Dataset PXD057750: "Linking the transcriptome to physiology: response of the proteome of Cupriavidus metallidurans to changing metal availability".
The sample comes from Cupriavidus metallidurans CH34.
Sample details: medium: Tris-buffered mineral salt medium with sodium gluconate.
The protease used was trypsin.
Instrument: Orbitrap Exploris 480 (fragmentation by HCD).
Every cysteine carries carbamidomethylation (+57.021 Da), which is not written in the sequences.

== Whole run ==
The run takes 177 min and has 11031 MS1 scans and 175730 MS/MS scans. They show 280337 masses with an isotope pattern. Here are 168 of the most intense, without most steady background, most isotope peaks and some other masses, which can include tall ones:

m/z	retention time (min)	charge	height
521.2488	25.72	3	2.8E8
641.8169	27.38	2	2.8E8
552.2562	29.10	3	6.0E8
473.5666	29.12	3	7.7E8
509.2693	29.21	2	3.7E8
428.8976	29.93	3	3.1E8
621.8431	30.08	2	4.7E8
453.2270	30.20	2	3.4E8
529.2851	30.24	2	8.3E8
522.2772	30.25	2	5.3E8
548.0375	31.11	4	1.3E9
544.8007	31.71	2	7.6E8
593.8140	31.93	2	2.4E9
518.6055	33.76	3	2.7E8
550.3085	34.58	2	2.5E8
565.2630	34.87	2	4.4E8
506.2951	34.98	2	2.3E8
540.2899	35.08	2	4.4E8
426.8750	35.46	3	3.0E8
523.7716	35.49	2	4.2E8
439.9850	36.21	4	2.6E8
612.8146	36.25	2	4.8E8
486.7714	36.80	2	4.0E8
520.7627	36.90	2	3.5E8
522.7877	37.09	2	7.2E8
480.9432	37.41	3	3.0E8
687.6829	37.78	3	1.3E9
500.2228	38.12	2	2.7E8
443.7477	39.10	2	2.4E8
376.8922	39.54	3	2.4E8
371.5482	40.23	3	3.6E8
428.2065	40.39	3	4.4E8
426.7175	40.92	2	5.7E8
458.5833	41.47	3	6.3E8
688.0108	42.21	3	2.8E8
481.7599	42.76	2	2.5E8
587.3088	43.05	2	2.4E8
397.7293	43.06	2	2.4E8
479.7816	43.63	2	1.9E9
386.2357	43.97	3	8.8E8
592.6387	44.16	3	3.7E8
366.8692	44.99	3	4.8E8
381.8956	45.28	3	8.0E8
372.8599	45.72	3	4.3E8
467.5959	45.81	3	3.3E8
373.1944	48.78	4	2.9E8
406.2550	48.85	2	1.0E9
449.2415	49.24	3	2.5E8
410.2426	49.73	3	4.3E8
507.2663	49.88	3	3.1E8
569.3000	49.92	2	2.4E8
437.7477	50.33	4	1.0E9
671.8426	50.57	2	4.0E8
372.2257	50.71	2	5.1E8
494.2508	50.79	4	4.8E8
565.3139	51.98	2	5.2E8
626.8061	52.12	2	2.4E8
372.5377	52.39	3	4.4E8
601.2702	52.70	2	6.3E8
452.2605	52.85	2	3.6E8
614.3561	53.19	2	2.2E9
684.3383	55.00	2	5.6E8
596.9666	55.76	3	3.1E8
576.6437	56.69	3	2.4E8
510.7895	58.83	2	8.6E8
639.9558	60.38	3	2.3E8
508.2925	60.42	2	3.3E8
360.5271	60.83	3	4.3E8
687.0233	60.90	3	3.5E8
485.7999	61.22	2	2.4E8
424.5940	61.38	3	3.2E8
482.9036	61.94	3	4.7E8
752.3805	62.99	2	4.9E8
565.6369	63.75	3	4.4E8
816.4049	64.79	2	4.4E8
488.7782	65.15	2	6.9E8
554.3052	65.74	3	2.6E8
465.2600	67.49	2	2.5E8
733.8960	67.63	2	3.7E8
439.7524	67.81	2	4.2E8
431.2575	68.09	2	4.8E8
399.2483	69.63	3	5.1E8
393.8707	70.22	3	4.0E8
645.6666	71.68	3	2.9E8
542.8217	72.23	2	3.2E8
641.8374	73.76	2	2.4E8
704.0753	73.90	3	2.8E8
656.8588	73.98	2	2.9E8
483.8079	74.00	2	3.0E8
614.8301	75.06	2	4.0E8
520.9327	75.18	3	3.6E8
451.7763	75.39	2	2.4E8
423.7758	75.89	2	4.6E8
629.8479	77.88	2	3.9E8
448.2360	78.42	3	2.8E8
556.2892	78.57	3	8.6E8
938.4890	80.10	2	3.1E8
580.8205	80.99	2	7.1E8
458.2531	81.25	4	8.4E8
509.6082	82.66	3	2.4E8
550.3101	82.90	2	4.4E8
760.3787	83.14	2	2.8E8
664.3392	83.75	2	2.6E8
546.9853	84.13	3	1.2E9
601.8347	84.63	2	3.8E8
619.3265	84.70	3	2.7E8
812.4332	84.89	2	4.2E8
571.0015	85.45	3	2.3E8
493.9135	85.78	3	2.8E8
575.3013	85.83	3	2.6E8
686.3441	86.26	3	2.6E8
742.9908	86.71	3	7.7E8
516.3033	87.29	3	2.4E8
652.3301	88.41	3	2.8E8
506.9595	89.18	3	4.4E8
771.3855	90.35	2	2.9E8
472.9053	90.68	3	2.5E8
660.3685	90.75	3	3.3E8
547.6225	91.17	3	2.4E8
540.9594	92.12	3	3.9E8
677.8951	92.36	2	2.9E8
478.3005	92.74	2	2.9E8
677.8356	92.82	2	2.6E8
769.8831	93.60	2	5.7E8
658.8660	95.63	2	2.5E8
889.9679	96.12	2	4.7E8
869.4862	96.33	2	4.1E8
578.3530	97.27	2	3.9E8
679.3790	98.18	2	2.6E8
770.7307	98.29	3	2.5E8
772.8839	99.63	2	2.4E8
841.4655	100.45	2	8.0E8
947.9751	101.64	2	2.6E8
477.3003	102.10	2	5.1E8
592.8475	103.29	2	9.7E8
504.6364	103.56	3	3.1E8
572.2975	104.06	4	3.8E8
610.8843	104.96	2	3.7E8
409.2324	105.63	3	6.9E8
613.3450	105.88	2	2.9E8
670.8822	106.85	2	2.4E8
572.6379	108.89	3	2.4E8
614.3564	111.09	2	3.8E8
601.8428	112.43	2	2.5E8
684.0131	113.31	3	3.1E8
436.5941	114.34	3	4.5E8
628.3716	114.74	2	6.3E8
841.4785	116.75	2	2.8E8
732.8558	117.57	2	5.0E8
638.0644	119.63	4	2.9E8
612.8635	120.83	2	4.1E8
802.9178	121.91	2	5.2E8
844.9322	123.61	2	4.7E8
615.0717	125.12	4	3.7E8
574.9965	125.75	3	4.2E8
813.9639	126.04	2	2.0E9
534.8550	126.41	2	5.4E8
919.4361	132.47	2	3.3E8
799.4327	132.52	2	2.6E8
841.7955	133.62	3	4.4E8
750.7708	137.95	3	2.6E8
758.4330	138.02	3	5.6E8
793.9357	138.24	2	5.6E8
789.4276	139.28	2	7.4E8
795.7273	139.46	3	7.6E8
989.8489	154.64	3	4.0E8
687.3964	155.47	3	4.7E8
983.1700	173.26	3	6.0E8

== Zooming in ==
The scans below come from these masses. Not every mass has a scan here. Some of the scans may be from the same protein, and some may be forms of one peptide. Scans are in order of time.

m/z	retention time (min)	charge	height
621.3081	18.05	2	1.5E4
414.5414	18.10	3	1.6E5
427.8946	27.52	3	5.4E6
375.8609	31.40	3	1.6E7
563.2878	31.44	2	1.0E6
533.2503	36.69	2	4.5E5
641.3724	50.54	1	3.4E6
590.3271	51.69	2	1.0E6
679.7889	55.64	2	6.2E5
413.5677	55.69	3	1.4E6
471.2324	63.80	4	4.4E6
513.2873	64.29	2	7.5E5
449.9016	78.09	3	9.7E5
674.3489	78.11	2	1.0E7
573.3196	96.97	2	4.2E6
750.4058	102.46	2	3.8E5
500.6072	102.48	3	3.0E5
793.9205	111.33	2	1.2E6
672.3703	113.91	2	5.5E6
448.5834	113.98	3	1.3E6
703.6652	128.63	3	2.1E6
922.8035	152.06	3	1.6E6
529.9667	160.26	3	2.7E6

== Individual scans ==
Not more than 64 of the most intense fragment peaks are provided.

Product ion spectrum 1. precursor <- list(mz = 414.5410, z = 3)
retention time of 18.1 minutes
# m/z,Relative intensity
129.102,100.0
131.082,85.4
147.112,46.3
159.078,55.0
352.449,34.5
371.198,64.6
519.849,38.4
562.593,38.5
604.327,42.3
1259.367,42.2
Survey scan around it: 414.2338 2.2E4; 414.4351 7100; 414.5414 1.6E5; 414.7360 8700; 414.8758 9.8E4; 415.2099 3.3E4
Call: GTQDVHETNLK
P(correct): 85%
What each peak is: 129.102 is y1-H2O, 131.082 is a2, 371.198 is y6(2+), 159.078 is b2, 147.112 is y1, 604.327 is y5

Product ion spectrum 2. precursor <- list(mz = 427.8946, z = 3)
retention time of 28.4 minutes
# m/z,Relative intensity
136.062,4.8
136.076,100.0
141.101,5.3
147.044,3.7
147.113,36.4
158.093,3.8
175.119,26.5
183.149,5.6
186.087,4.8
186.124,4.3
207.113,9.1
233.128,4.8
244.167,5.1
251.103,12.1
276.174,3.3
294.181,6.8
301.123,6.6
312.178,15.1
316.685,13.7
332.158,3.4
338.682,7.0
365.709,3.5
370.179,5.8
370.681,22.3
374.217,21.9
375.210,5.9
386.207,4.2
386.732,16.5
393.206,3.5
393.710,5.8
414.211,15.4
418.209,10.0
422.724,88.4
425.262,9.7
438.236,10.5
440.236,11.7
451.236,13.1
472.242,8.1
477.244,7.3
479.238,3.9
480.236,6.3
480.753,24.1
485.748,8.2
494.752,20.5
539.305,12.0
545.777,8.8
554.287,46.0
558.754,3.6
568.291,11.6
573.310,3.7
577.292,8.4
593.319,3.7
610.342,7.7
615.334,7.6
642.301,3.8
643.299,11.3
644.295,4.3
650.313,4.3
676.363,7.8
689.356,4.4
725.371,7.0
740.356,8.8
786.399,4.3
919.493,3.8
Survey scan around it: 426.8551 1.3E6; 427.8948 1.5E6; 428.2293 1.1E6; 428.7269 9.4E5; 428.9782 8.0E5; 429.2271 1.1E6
Call: RFTARPN[Deamidated]GSFK
P(correct): 95%
What each peak is: 422.724 is b7(2+), 554.287 is y10-H2O(2+), 147.113 is y1, 480.753 is y9-H2O(2+), 494.752 is b9(2+), 414.211 is b7-NH3(2+), 316.685 is b5(2+), 451.236 is b8(2+), 568.291 is b10(2+), 438.236 is y4, 485.748 is b9-H2O(2+), 615.334 is b5-NH3, 294.181 is y2, 650.313 is y6

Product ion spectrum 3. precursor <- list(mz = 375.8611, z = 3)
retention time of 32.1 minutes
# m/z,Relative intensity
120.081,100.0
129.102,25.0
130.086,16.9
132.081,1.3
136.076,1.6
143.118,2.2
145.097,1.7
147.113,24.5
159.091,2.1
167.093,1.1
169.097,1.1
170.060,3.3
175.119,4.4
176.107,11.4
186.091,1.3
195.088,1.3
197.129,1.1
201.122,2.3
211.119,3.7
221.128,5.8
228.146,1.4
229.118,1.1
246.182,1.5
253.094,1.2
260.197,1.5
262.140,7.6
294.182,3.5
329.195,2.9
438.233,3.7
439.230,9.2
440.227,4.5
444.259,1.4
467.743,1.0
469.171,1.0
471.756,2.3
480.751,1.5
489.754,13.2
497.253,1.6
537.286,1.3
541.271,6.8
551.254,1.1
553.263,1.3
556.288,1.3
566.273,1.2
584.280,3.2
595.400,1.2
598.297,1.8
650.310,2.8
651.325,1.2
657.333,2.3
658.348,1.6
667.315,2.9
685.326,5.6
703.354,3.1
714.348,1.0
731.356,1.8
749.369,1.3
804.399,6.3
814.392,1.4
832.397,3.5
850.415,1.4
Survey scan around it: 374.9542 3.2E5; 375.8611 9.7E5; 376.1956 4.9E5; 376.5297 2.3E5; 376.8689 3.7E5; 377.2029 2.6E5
Relative to scan 2, the neutral mass is about 156.10 Da lighter. Recurring here: that scan's y1, y2, y4 and y6.
Call: FTARPN[Deamidated]GSFK
P(correct): 98%
What each peak is: 120.081 is imm F, 129.102 is y1-H2O, 147.113 is y1, 130.086 is y1-NH3, 489.754 is y9(2+), 439.230 is y8(2+), 804.399 is a8, 221.128 is a2, 440.227 is int ARPN[Deamidated], 438.233 is y4, 832.397 is b8, 294.182 is y2, 329.195 is int TAR, 650.310 is y6, 480.751 is y9-H2O(2+), 228.146 is int AR, 814.392 is b8-H2O, 553.263 is y5, 556.288 is b5-NH3

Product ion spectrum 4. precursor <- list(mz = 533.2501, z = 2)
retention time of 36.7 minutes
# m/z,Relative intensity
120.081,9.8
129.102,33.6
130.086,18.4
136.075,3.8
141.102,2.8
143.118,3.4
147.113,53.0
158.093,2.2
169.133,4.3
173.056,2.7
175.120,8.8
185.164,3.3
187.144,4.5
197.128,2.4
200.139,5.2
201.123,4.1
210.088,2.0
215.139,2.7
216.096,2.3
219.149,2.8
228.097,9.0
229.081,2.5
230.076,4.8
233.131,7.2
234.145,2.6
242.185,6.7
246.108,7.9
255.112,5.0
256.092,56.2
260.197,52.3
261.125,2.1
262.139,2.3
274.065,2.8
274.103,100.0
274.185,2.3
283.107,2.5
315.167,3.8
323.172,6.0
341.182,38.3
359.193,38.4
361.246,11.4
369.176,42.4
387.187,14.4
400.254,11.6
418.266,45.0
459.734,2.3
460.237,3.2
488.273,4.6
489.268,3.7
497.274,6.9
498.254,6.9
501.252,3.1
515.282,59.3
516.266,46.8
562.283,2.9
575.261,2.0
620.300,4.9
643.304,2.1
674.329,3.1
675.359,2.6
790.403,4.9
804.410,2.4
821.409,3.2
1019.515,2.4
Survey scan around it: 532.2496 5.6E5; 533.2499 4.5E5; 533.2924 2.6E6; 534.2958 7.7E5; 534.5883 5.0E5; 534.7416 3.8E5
Call: M[Oxidation]PFVDTPDK
P(correct): 99%
What each peak is: 147.113 is y1, 359.193 is y3, 341.182 is y3-H2O, 129.102 is y1-H2O, 130.086 is y1-NH3, 120.081 is imm F, 460.237 is y4, 821.409 is y7, 674.329 is y6, 501.252 is precursor-CH4SO(2+), 262.139 is y2, 459.734 is y8(2+), 643.304 is b6-CH4SO, 575.261 is y5

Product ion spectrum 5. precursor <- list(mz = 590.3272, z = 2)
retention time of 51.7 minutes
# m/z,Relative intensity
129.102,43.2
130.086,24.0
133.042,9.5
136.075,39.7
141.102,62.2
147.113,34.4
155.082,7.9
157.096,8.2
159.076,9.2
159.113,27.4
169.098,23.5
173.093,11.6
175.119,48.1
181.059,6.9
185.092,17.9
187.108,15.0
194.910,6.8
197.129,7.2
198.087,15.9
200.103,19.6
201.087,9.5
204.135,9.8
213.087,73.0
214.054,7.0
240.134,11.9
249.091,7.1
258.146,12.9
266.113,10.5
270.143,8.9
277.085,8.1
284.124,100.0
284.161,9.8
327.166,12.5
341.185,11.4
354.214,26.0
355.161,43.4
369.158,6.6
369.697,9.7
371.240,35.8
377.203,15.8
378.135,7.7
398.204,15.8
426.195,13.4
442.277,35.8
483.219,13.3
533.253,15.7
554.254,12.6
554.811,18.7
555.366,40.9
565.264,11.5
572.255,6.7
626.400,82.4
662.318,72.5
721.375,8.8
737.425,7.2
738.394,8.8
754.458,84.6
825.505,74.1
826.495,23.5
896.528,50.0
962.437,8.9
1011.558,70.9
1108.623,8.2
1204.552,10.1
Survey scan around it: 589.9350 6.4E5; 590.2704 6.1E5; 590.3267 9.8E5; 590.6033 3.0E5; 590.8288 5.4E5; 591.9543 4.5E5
Call: APDAAQALAPVR
P(correct): 99%
What each peak is: 284.124 is b3, 754.458 is y7, 626.400 is y6, 825.505 is y8, 213.087 is int PD, 1011.558 is y10, 141.102 is a2, 896.528 is y9, 175.119 is y1, 355.161 is b4, 555.366 is y5, 371.240 is y3, 442.277 is y4, 354.214 is y3-NH3, 169.098 is b2, 200.103 is int AQ, 554.811 is y11(2+), 185.092 is int PD-CO, 398.204 is a5, 426.195 is b5, 483.219 is int PDAAQ, 554.254 is b6, 327.166 is a4, 266.113 is b3-H2O, 1108.623 is y11, 197.129 is int PV, 737.425 is y7-NH3
Apparently also in the isolation window: VSTM[Oxidation]ELEHYPGMTEK (3+), giving 147.113 is y1, 187.108 is b2, 377.203 is y3, 565.264 is y5, 662.318 is y6, 962.437 is y8

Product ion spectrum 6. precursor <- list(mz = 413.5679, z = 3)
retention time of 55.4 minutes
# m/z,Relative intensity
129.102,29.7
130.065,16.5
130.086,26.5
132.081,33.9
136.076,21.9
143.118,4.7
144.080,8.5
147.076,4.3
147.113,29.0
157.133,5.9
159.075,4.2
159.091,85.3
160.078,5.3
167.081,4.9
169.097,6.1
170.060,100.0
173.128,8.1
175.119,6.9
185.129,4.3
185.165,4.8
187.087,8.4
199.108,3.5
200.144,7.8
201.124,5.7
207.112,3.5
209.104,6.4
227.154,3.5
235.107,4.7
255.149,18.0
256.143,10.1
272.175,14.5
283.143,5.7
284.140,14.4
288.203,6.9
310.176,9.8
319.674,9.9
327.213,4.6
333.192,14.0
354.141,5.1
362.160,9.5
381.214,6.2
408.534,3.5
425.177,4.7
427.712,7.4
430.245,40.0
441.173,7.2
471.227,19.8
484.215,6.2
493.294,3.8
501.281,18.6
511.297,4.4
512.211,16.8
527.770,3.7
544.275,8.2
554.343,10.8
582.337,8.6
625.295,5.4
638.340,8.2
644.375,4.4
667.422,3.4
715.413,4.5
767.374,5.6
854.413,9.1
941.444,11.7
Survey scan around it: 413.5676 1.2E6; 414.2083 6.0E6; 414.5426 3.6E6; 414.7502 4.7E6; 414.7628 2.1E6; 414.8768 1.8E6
Call: GRLPSALYAYK
P(correct): 99%
What each peak is: 129.102 is y1-H2O, 147.113 is y1, 130.086 is y1-NH3, 136.076 is imm Y, 554.343 is a6, 310.176 is y2, 582.337 is b6, 544.275 is y4, 381.214 is y3, 327.213 is b3, 511.297 is b5, 147.076 is y2-NH3(2+)
Apparently also in the isolation window: WLSSEHAPWK (3+), giving 333.192 is y2, 430.245 is y3, 501.281 is y4, 638.340 is y5, 854.413 is y7, 941.444 is y8

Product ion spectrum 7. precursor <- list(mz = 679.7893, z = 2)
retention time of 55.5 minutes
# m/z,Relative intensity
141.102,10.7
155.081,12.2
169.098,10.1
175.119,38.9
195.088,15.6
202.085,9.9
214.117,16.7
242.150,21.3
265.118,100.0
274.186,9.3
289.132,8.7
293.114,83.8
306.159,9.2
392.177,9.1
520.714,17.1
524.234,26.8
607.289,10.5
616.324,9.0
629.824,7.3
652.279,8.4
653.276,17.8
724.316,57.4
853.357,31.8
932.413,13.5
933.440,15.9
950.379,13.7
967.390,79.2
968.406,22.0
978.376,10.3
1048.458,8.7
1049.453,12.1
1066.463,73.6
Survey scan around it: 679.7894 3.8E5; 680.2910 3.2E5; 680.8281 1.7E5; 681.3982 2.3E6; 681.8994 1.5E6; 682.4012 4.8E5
Call: YEVNEAESMMR
P(correct): 99%
What each peak is: 265.118 is a2, 293.114 is b2, 967.390 is y8, 1066.463 is y9, 724.316 is y6, 175.119 is y1, 853.357 is y7, 524.234 is y4, 653.276 is y5, 214.117 is int VN, 950.379 is y8-NH3, 1049.453 is y9-NH3, 306.159 is y2, 392.177 is b3, 1048.458 is y9-H2O, 289.132 is y2-NH3

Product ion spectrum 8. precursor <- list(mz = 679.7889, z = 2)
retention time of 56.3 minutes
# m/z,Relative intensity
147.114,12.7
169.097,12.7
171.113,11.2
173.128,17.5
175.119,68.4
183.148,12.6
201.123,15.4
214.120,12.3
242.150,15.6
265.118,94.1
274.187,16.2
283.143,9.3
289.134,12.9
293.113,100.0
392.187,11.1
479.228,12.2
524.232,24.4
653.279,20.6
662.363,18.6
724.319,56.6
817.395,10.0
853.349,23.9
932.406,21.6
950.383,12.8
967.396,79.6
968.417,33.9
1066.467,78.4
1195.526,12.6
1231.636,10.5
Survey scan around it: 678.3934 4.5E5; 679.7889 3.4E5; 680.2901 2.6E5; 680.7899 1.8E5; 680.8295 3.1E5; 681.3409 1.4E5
The same precursor as scan 7. Recurring here: that scan's b3, y1, y4, y5, y6, y7, y8 and y9.
Call: YEVNEAESMMR
P(correct): 99%
What each peak is: 293.113 is b2, 265.118 is a2, 967.396 is y8, 1066.467 is y9, 175.119 is y1, 724.319 is y6, 524.232 is y4, 853.349 is y7, 653.279 is y5, 289.134 is y2-NH3, 950.383 is y8-NH3, 1195.526 is y10, 214.120 is int VN, 392.187 is b3

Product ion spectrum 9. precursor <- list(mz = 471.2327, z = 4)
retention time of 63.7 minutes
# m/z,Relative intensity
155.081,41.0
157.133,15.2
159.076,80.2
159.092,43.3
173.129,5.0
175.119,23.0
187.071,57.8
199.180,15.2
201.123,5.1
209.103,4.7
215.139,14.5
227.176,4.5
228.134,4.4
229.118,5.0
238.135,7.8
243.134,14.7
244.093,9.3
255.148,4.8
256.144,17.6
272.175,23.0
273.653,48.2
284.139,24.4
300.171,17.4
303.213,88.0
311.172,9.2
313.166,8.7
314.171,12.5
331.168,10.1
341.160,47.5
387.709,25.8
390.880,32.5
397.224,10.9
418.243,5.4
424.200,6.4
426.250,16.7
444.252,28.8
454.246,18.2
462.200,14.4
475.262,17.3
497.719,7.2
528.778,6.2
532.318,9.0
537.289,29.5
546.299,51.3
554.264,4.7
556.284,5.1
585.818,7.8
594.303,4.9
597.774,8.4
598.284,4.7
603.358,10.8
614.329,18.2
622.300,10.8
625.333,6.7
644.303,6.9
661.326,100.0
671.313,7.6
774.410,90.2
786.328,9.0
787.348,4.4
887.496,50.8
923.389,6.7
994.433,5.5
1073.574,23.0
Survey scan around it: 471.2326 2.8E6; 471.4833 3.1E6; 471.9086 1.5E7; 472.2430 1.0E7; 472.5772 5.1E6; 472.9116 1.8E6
Call: IEAINFSLAHDDGQSHK
P(correct): 90%
What each peak is: 243.134 is b2, 215.139 is a2, 462.200 is y8(2+), 314.171 is b3, 786.328 is y7, 597.774 is y11(2+), 671.313 is y6, 497.719 is y9(2+), 923.389 is y8, 994.433 is y9, 556.284 is y5, 554.264 is y10(2+)
Apparently also in the isolation window: GEGPWLIDAGDKR (3+), giving 175.119 is y1, 187.071 is b2, 244.093 is b3, 303.213 is y2, 418.243 is y3, 475.262 is y4, 546.299 is y5, 661.326 is y6, 774.410 is y7, 887.496 is y8, 1073.574 is y9

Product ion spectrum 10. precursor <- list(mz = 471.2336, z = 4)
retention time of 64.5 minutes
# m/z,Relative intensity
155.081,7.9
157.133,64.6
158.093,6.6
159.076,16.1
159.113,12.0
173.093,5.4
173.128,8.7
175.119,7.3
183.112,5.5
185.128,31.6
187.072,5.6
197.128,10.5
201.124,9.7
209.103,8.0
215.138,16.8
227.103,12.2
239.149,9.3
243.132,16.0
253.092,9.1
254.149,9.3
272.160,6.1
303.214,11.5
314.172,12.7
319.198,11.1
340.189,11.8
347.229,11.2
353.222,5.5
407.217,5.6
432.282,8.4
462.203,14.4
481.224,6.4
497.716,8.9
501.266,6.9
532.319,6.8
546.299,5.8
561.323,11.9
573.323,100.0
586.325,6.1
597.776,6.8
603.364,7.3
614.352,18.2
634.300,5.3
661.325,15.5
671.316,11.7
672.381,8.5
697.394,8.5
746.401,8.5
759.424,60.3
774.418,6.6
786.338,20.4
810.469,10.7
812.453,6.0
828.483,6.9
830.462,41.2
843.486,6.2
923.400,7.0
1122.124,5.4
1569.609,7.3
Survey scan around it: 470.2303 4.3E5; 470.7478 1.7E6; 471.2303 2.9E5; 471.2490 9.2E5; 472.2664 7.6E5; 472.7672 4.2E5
The same precursor as scan 9. Shared peaks include scan 9's b2, b3, y6, y7, y8, y8(2+), y9(2+) and y11(2+).
Call: IEAINFSLAHDDGQSHK
P(correct): 90%
What each peak is: 786.338 is y7, 215.138 is a2, 243.132 is b2, 462.203 is y8(2+), 314.172 is b3, 671.316 is y6, 497.716 is y9(2+), 923.400 is y8, 597.776 is y11(2+)

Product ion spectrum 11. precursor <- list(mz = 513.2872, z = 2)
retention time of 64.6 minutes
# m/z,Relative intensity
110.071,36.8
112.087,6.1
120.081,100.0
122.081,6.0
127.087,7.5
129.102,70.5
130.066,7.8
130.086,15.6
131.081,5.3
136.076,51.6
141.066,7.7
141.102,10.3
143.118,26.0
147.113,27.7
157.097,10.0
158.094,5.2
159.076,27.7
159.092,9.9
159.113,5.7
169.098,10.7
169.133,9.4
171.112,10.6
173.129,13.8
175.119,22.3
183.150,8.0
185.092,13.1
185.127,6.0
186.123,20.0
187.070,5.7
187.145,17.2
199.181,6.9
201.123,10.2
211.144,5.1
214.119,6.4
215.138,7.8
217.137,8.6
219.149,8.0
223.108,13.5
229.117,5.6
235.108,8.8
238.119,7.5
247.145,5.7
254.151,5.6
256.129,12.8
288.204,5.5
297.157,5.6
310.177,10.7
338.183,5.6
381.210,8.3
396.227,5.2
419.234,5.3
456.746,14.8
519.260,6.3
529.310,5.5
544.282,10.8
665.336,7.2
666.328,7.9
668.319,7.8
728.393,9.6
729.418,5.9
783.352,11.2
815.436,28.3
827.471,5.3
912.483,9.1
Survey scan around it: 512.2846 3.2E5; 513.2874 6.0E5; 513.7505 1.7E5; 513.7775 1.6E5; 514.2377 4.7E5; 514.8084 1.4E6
Compared with scan 6, this peptide measures about 213.12 Da lighter. Recurring here: scan 6's y1, y2, y3 and y4.
Call: LPSALYAYK
P(correct): 99%
What each peak is: 129.102 is y1-H2O, 136.076 is imm Y, 815.436 is y7, 147.113 is y1, 130.086 is y1-NH3, 456.746 is y8(2+), 256.129 is int PSA, 544.282 is y4, 310.177 is y2, 728.393 is y6, 912.483 is y8, 381.210 is y3, 183.150 is a2, 238.119 is int PSA-H2O, 211.144 is b2

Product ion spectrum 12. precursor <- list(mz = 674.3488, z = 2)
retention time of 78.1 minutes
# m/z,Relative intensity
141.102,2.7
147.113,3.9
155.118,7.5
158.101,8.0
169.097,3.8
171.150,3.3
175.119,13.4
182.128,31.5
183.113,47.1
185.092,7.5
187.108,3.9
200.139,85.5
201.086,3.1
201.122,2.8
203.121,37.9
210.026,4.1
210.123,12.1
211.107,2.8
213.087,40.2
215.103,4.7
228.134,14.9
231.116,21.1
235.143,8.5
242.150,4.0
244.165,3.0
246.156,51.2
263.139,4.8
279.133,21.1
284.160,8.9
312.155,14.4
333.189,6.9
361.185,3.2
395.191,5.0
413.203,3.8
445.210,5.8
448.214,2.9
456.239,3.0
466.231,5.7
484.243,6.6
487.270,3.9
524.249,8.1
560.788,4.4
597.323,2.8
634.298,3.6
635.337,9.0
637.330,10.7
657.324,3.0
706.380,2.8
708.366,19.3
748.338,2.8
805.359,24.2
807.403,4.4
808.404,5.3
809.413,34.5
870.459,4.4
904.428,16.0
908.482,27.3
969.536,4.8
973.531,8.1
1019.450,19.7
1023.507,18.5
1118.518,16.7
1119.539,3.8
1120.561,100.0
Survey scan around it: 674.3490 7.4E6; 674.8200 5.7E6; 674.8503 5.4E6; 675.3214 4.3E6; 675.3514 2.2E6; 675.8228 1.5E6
Call: QVPDVTAIYDAR
P(correct): 99%
What each peak is: 1120.561 is y10, 200.139 is a2, 246.156 is y2, 183.113 is int VT-H2O, 213.087 is int PD, 809.413 is y7, 908.482 is y8, 708.366 is y6, 1023.507 is y9, 228.134 is b2, 312.155 is int VPD, 175.119 is y1, 210.123 is b2-H2O, 637.330 is y5, 524.249 is y4, 185.092 is int PD-CO, 484.243 is int PDVTA, 215.103 is int DV, 560.788 is y10(2+), 187.108 is int DV-CO, 413.203 is int PDVT, 361.185 is y3, 211.107 is b2-NH3, 201.122 is int VT, 597.323 is int PDVTAI
Apparently also in the isolation window: MVVDVGNWDASR (2+), giving 231.116 is b2, 333.189 is y3, 445.210 is b4, 448.214 is y4, 748.338 is y6, 805.359 is y7, 904.428 is y8, 1019.450 is y9, 1118.518 is y10

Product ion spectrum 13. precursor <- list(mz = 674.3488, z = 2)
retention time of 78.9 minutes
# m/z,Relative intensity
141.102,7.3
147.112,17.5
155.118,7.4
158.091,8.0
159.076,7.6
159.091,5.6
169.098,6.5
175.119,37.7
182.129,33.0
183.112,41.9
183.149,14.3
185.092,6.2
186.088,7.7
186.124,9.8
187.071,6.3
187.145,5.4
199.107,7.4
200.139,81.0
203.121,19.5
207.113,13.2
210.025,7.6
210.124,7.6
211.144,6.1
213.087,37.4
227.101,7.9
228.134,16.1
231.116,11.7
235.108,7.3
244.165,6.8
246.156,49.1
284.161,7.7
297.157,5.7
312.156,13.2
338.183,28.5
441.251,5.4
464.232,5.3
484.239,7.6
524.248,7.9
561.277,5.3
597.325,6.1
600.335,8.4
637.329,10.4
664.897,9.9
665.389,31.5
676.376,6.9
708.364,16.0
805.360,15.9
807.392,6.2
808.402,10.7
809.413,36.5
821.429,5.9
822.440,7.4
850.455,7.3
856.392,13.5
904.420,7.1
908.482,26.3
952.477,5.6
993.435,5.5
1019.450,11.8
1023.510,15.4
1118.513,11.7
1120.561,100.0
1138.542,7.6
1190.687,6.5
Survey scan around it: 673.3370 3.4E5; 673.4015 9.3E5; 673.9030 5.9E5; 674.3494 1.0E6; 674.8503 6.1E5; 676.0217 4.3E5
The same precursor as scan 12. The peaks in common include that scan's y2, y4, y5, y6, y7, y8, y9 and y10.
Call: QVPDVTAIYDAR
P(correct): 99%
What each peak is: 1120.561 is y10, 200.139 is a2, 246.156 is y2, 175.119 is y1, 213.087 is int PD, 809.413 is y7, 908.482 is y8, 228.134 is b2, 708.364 is y6, 1023.510 is y9, 312.156 is int VPD, 637.329 is y5, 158.091 is y1-NH3, 524.248 is y4, 210.124 is b2-H2O, 484.239 is int PDVTA, 159.076 is int DA-CO, 187.071 is int DA, 185.092 is int PD-CO, 597.325 is int PDVTAI

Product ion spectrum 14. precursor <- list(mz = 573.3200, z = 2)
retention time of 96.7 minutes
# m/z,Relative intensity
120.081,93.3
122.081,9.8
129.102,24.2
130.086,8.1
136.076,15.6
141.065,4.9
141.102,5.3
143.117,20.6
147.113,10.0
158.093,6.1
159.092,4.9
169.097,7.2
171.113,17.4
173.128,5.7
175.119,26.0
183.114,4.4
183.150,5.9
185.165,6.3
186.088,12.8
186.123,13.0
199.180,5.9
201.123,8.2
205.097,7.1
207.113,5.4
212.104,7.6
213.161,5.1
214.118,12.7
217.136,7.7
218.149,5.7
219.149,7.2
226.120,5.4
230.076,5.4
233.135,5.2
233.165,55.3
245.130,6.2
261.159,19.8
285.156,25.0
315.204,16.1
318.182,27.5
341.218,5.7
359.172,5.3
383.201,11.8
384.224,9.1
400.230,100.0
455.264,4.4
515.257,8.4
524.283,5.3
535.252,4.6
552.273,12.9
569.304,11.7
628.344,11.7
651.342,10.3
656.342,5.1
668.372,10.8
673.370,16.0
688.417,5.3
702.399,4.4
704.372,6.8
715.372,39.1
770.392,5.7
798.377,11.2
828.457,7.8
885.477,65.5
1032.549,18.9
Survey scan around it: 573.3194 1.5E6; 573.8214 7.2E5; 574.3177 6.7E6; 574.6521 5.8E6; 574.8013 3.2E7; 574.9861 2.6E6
Call: IFGLSIDPQR
P(correct): 99%
What each peak is: 400.230 is y3, 120.081 is imm F, 885.477 is y8, 233.165 is a2, 715.372 is y6, 318.182 is b3, 175.119 is y1, 143.117 is int GL-CO, 261.159 is b2, 1032.549 is y9, 171.113 is int GL, 383.201 is y3-NH3, 628.344 is y5, 515.257 is y4, 201.123 is int LS, 828.457 is y7, 205.097 is int FG, 158.093 is y1-NH3, 173.128 is int LS-CO, 226.120 is int PQ, 183.114 is int LS-H2O

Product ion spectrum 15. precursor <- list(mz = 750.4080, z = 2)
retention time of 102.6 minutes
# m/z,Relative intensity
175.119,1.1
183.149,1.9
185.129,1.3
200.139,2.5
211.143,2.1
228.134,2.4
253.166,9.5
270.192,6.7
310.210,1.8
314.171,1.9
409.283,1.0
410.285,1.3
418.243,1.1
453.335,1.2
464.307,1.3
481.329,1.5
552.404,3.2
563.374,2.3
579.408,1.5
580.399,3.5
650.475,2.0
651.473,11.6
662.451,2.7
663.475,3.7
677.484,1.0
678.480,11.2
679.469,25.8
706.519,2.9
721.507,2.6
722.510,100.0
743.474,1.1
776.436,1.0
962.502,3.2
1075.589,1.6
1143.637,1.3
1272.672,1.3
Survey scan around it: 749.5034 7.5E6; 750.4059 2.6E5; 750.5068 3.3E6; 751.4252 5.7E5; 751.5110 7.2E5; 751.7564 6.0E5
Call: NLEDADVILVGVSR
P(correct): 90%
What each peak is: 200.139 is a2, 228.134 is b2, 1272.672 is y12, 1143.637 is y11, 743.474 is y7, 418.243 is y4, 175.119 is y1

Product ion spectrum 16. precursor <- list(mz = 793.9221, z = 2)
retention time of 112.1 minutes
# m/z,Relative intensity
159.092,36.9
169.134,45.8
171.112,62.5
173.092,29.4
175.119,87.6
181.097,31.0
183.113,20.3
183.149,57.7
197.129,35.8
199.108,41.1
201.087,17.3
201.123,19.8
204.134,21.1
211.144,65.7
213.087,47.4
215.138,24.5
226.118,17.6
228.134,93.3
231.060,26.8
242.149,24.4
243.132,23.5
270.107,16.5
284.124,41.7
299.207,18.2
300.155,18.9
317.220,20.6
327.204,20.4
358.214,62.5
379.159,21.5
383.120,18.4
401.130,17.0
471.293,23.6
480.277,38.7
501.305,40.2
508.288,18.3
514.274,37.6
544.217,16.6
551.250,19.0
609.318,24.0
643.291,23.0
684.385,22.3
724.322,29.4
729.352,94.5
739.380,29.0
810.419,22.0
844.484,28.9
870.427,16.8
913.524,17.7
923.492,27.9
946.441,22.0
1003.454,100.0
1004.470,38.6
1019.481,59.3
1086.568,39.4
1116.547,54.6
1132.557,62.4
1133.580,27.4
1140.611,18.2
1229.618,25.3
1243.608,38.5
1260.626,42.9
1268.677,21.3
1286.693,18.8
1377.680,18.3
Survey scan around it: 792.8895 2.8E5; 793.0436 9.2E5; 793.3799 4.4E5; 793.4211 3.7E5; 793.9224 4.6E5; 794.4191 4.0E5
Call: TPTSLYLAMQYGLK picked at isotope +1
P(correct): 95%
What each peak is: 171.112 is a2, 199.108 is b2, 1086.568 is y9, 480.277 is y4, 181.097 is b2-H2O, 739.380 is y6, 923.492 is y8, 810.419 is y7, 1268.677 is y11-H2O, 317.220 is y3, 300.155 is b3, 1286.693 is y11, 299.207 is y3-H2O
Apparently also in the isolation window: PLFLIGGPYDGNPAR (2+), giving 175.119 is y1, 211.144 is b2, 358.214 is b3, 471.293 is b4, 514.274 is y5, 946.441 is y9, 1003.454 is y10, 1116.547 is y11

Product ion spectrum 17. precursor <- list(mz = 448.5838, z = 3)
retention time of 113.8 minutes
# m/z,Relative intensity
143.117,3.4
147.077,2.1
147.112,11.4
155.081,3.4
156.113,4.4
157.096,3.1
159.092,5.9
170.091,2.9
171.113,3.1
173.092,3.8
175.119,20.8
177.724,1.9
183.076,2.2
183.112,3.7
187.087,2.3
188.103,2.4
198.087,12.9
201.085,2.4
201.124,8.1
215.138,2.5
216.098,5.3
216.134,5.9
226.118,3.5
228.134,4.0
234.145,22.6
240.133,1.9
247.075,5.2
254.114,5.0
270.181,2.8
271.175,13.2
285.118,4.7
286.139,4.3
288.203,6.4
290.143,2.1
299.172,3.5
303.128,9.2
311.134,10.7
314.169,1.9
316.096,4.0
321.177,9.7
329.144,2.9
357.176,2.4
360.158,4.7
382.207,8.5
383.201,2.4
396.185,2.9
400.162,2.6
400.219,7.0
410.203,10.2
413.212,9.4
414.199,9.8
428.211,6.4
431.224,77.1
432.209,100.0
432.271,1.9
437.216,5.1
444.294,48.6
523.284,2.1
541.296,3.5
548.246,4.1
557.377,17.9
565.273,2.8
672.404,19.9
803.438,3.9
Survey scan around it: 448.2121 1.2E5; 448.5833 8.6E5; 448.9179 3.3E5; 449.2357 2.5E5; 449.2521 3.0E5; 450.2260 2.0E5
Call: EAAGVLMDIGVIR
P(correct): 99%
What each peak is: 444.294 is y4, 175.119 is y1, 672.404 is y6, 557.377 is y5, 271.175 is y2-NH3, 311.134 is b4-H2O, 410.203 is b5-H2O, 400.219 is a5, 288.203 is y2, 428.211 is b5, 254.114 is b3-H2O, 360.158 is int LMD, 286.139 is int DIG, 228.134 is int AGV, 803.438 is y7, 173.092 is a2, 299.172 is int AAGV, 541.296 is b6, 329.144 is b4, 270.181 is int GVL, 201.085 is b2, 183.076 is b2-H2O, 523.284 is b6-H2O

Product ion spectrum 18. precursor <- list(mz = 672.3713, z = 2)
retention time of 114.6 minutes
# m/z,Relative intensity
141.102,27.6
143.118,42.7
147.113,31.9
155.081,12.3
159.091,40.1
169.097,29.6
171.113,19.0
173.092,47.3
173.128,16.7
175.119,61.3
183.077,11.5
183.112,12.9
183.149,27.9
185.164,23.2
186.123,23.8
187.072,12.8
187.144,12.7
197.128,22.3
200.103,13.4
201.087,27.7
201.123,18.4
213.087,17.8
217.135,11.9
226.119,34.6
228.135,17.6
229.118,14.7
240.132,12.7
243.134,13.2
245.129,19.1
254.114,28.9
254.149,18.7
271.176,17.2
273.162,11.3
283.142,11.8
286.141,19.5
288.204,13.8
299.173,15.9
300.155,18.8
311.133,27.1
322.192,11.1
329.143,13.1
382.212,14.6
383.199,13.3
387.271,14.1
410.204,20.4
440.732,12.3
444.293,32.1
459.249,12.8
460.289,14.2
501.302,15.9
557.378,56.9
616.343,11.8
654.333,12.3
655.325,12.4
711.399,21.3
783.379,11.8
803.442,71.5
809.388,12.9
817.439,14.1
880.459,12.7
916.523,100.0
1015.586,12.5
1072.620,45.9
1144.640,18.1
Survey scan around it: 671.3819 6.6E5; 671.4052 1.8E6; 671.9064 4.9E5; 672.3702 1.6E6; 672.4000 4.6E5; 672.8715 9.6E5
Same neutral mass as scan 17, at another charge. Shared peaks include that scan's b2, b4, y1, y2, y4, y5 and y7.
Call: EAAGVLMDIGVIR
P(correct): 99%
What each peak is: 916.523 is y8, 803.442 is y7, 175.119 is y1, 557.378 is y5, 173.092 is a2, 1072.620 is y10, 143.118 is int IG-CO, 444.293 is y4, 254.114 is b3-H2O, 201.087 is b2, 311.133 is b4-H2O, 410.204 is b5-H2O, 286.141 is int DIG, 245.129 is int LM, 171.113 is int IG, 201.123 is int DI-CO, 228.135 is int AGV, 271.176 is y2-NH3, 299.173 is int AAGV, 229.118 is int DI, 387.271 is y3, 288.204 is y2, 200.103 is int AAG, 329.143 is b4, 1015.586 is y9, 654.333 is b7-H2O, 217.135 is int LM-CO, 183.077 is b2-H2O

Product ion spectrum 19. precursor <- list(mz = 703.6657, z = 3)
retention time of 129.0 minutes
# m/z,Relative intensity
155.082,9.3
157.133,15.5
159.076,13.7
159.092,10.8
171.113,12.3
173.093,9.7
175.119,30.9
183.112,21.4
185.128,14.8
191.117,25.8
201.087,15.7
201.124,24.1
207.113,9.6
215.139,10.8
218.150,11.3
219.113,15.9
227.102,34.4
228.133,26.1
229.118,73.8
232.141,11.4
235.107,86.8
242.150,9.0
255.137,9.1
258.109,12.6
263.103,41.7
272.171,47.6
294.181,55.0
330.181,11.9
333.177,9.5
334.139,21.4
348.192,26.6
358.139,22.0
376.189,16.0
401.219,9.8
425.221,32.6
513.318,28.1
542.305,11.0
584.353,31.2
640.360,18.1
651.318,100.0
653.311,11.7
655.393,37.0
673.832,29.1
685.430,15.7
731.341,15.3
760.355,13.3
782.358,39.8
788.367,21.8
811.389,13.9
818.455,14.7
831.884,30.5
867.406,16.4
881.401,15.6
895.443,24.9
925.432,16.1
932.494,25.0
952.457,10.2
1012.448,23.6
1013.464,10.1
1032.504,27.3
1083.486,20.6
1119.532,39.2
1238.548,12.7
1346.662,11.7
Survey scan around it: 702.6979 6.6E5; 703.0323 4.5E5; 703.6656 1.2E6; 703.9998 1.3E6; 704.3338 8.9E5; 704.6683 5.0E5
Call: unassigned
Several fragments fit a peptide of similar m/z: GPM[Oxidation]LDLASFEVNYAAPLQR (3+), giving 155.082 is b2, 175.119 is y1, 513.318 is y4, 584.353 is y5, 655.393 is y6, 818.455 is y7, 932.494 is y8

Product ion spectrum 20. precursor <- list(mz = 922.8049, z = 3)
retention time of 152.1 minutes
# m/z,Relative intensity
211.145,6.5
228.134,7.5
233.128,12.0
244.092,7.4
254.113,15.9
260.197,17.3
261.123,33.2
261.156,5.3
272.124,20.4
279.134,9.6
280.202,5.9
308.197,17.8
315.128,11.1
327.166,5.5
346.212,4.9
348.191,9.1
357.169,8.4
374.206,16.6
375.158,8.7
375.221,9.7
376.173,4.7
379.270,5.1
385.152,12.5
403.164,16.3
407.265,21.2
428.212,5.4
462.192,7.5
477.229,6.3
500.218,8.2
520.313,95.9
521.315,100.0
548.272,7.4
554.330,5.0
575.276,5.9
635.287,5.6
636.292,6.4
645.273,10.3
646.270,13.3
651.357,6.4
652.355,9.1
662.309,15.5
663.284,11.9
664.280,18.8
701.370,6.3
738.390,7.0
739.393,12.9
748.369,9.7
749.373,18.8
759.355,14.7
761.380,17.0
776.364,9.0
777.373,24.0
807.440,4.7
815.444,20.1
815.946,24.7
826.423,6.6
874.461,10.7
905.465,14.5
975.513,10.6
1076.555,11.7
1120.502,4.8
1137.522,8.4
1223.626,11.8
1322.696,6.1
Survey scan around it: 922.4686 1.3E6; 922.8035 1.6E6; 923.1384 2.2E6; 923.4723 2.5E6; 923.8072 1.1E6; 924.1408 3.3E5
Call: INEAFYNEGVPPIVFTTLVNAESNK
P(correct): 99%
What each peak is: 815.946 is y15(2+) 13C, 815.444 is y15(2+), 761.380 is y7, 662.309 is y6, 1223.626 is y11, 1076.555 is y10, 874.461 is y8, 975.513 is y9, 348.191 is y3, 1137.522 is b10, 228.134 is b2, 548.272 is y5, 477.229 is y4, 1322.696 is y12, 575.276 is b5, 428.212 is b4, 261.156 is y2, 1120.502 is b10-NH3

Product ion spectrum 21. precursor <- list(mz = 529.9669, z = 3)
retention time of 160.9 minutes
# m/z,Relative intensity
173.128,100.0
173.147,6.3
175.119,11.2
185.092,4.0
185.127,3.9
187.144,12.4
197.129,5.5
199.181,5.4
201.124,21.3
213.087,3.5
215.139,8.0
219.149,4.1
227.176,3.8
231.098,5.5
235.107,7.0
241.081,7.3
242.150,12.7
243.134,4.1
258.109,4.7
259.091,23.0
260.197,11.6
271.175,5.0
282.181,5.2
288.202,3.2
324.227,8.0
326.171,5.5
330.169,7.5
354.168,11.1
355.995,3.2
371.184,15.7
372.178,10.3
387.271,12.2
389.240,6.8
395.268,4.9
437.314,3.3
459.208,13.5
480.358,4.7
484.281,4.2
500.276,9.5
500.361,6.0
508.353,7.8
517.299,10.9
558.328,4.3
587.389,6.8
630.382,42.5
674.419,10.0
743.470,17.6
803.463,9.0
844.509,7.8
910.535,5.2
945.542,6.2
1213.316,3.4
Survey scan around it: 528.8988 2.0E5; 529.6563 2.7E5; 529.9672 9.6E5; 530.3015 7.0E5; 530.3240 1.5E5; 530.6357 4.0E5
Call: SIEEIATTILQEIK
P(correct): 99%
What each peak is: 173.128 is a2, 630.382 is y5, 259.091 is int EE, 201.124 is b2, 743.470 is y6, 459.208 is b4, 242.150 is int LQ, 187.144 is int TI-CO, 260.197 is y2, 354.168 is int IEE-H2O, 517.299 is y4, 372.178 is int IEE, 500.276 is y4-NH3, 215.139 is int TI, 844.509 is y7, 330.169 is b3, 241.081 is int EE-H2O, 389.240 is y3, 197.129 is int TI-H2O, 231.098 is int EE-CO, 199.181 is int IL-CO, 258.109 is int QE, 484.281 is int ILQE, 243.134 is int IE, 185.127 is int IA, 227.176 is int IL
Apparently also in the isolation window: APLLIYLESSLVIR (3+), giving 175.119 is y1, 282.181 is b3, 288.202 is y2, 387.271 is y3, 395.268 is b4, 508.353 is b5, 587.389 is y5, 674.419 is y6, 803.463 is y7

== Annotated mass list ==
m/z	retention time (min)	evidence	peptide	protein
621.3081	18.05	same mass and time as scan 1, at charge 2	GTQDVHETNLK	rpmI
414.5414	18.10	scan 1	GTQDVHETNLK	rpmI
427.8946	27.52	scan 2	RFTARPN[Deamidated]GSFK	rpmI
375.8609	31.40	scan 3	FTARPN[Deamidated]GSFK	rpmI
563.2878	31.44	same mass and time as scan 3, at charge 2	FTARPN[Deamidated]GSFK	rpmI
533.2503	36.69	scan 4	M[Oxidation]PFVDTPDK	Rmet_1452
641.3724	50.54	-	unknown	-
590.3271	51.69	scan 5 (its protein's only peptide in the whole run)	APDAAQALAPVR	Polysaccharide deacetylase family protein (Q1LAN6) (rests on one peptide)
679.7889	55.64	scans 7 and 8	YEVNEAESMMR	Rmet_1452
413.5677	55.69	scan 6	GRLPSALYAYK	Rmet_1452
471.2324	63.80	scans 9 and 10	IEAINFSLAHDDGQSHK	Rmet_1452
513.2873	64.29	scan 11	LPSALYAYK	Rmet_1452
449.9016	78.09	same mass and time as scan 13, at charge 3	QVPDVTAIYDAR	tauA
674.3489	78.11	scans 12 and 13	QVPDVTAIYDAR	tauA
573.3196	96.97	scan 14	IFGLSIDPQR	Rmet_1452
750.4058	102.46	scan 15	NLEDADVILVGVSR	Rmet_1452
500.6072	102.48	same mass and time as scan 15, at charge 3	NLEDADVILVGVSR	Rmet_1452
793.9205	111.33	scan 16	TPTSLYLAMQYGLK picked at isotope +1	Rmet_1452
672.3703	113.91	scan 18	EAAGVLMDIGVIR	tauA
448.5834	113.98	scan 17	EAAGVLMDIGVIR	tauA
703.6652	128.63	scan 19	unknown	-
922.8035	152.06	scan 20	INEAFYNEGVPPIVFTTLVNAESNK	Rmet_1452
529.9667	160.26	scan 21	SIEEIATTILQEIK	Rmet_1452

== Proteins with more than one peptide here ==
- Scans 1, 2 and 3: 3 peptides of Large ribosomal subunit protein bL35 (rpmI, Q1LP78). These scans cover residues 13-23 and 46-56 of its 65 residues.
- Scans 4, 6, 7, 8, 9, 10, 11, 14, 15, 16, 20 and 21: 10 peptides of Putative phosphoenolpyruvate synthase regulatory protein (Rmet_1452, Q1LNE1). These scans cover residues 35-43, 51-75, 123-153, 157-170, 184-194, 197-206, 228-238 and 251-264 of its 270 residues.
- Scans 12, 13, 17 and 18: 2 peptides of Taurine ABC-type transporter, periplasmic component (tauA, Q1LJE4). These scans cover residues 290-314 of its 317 residues.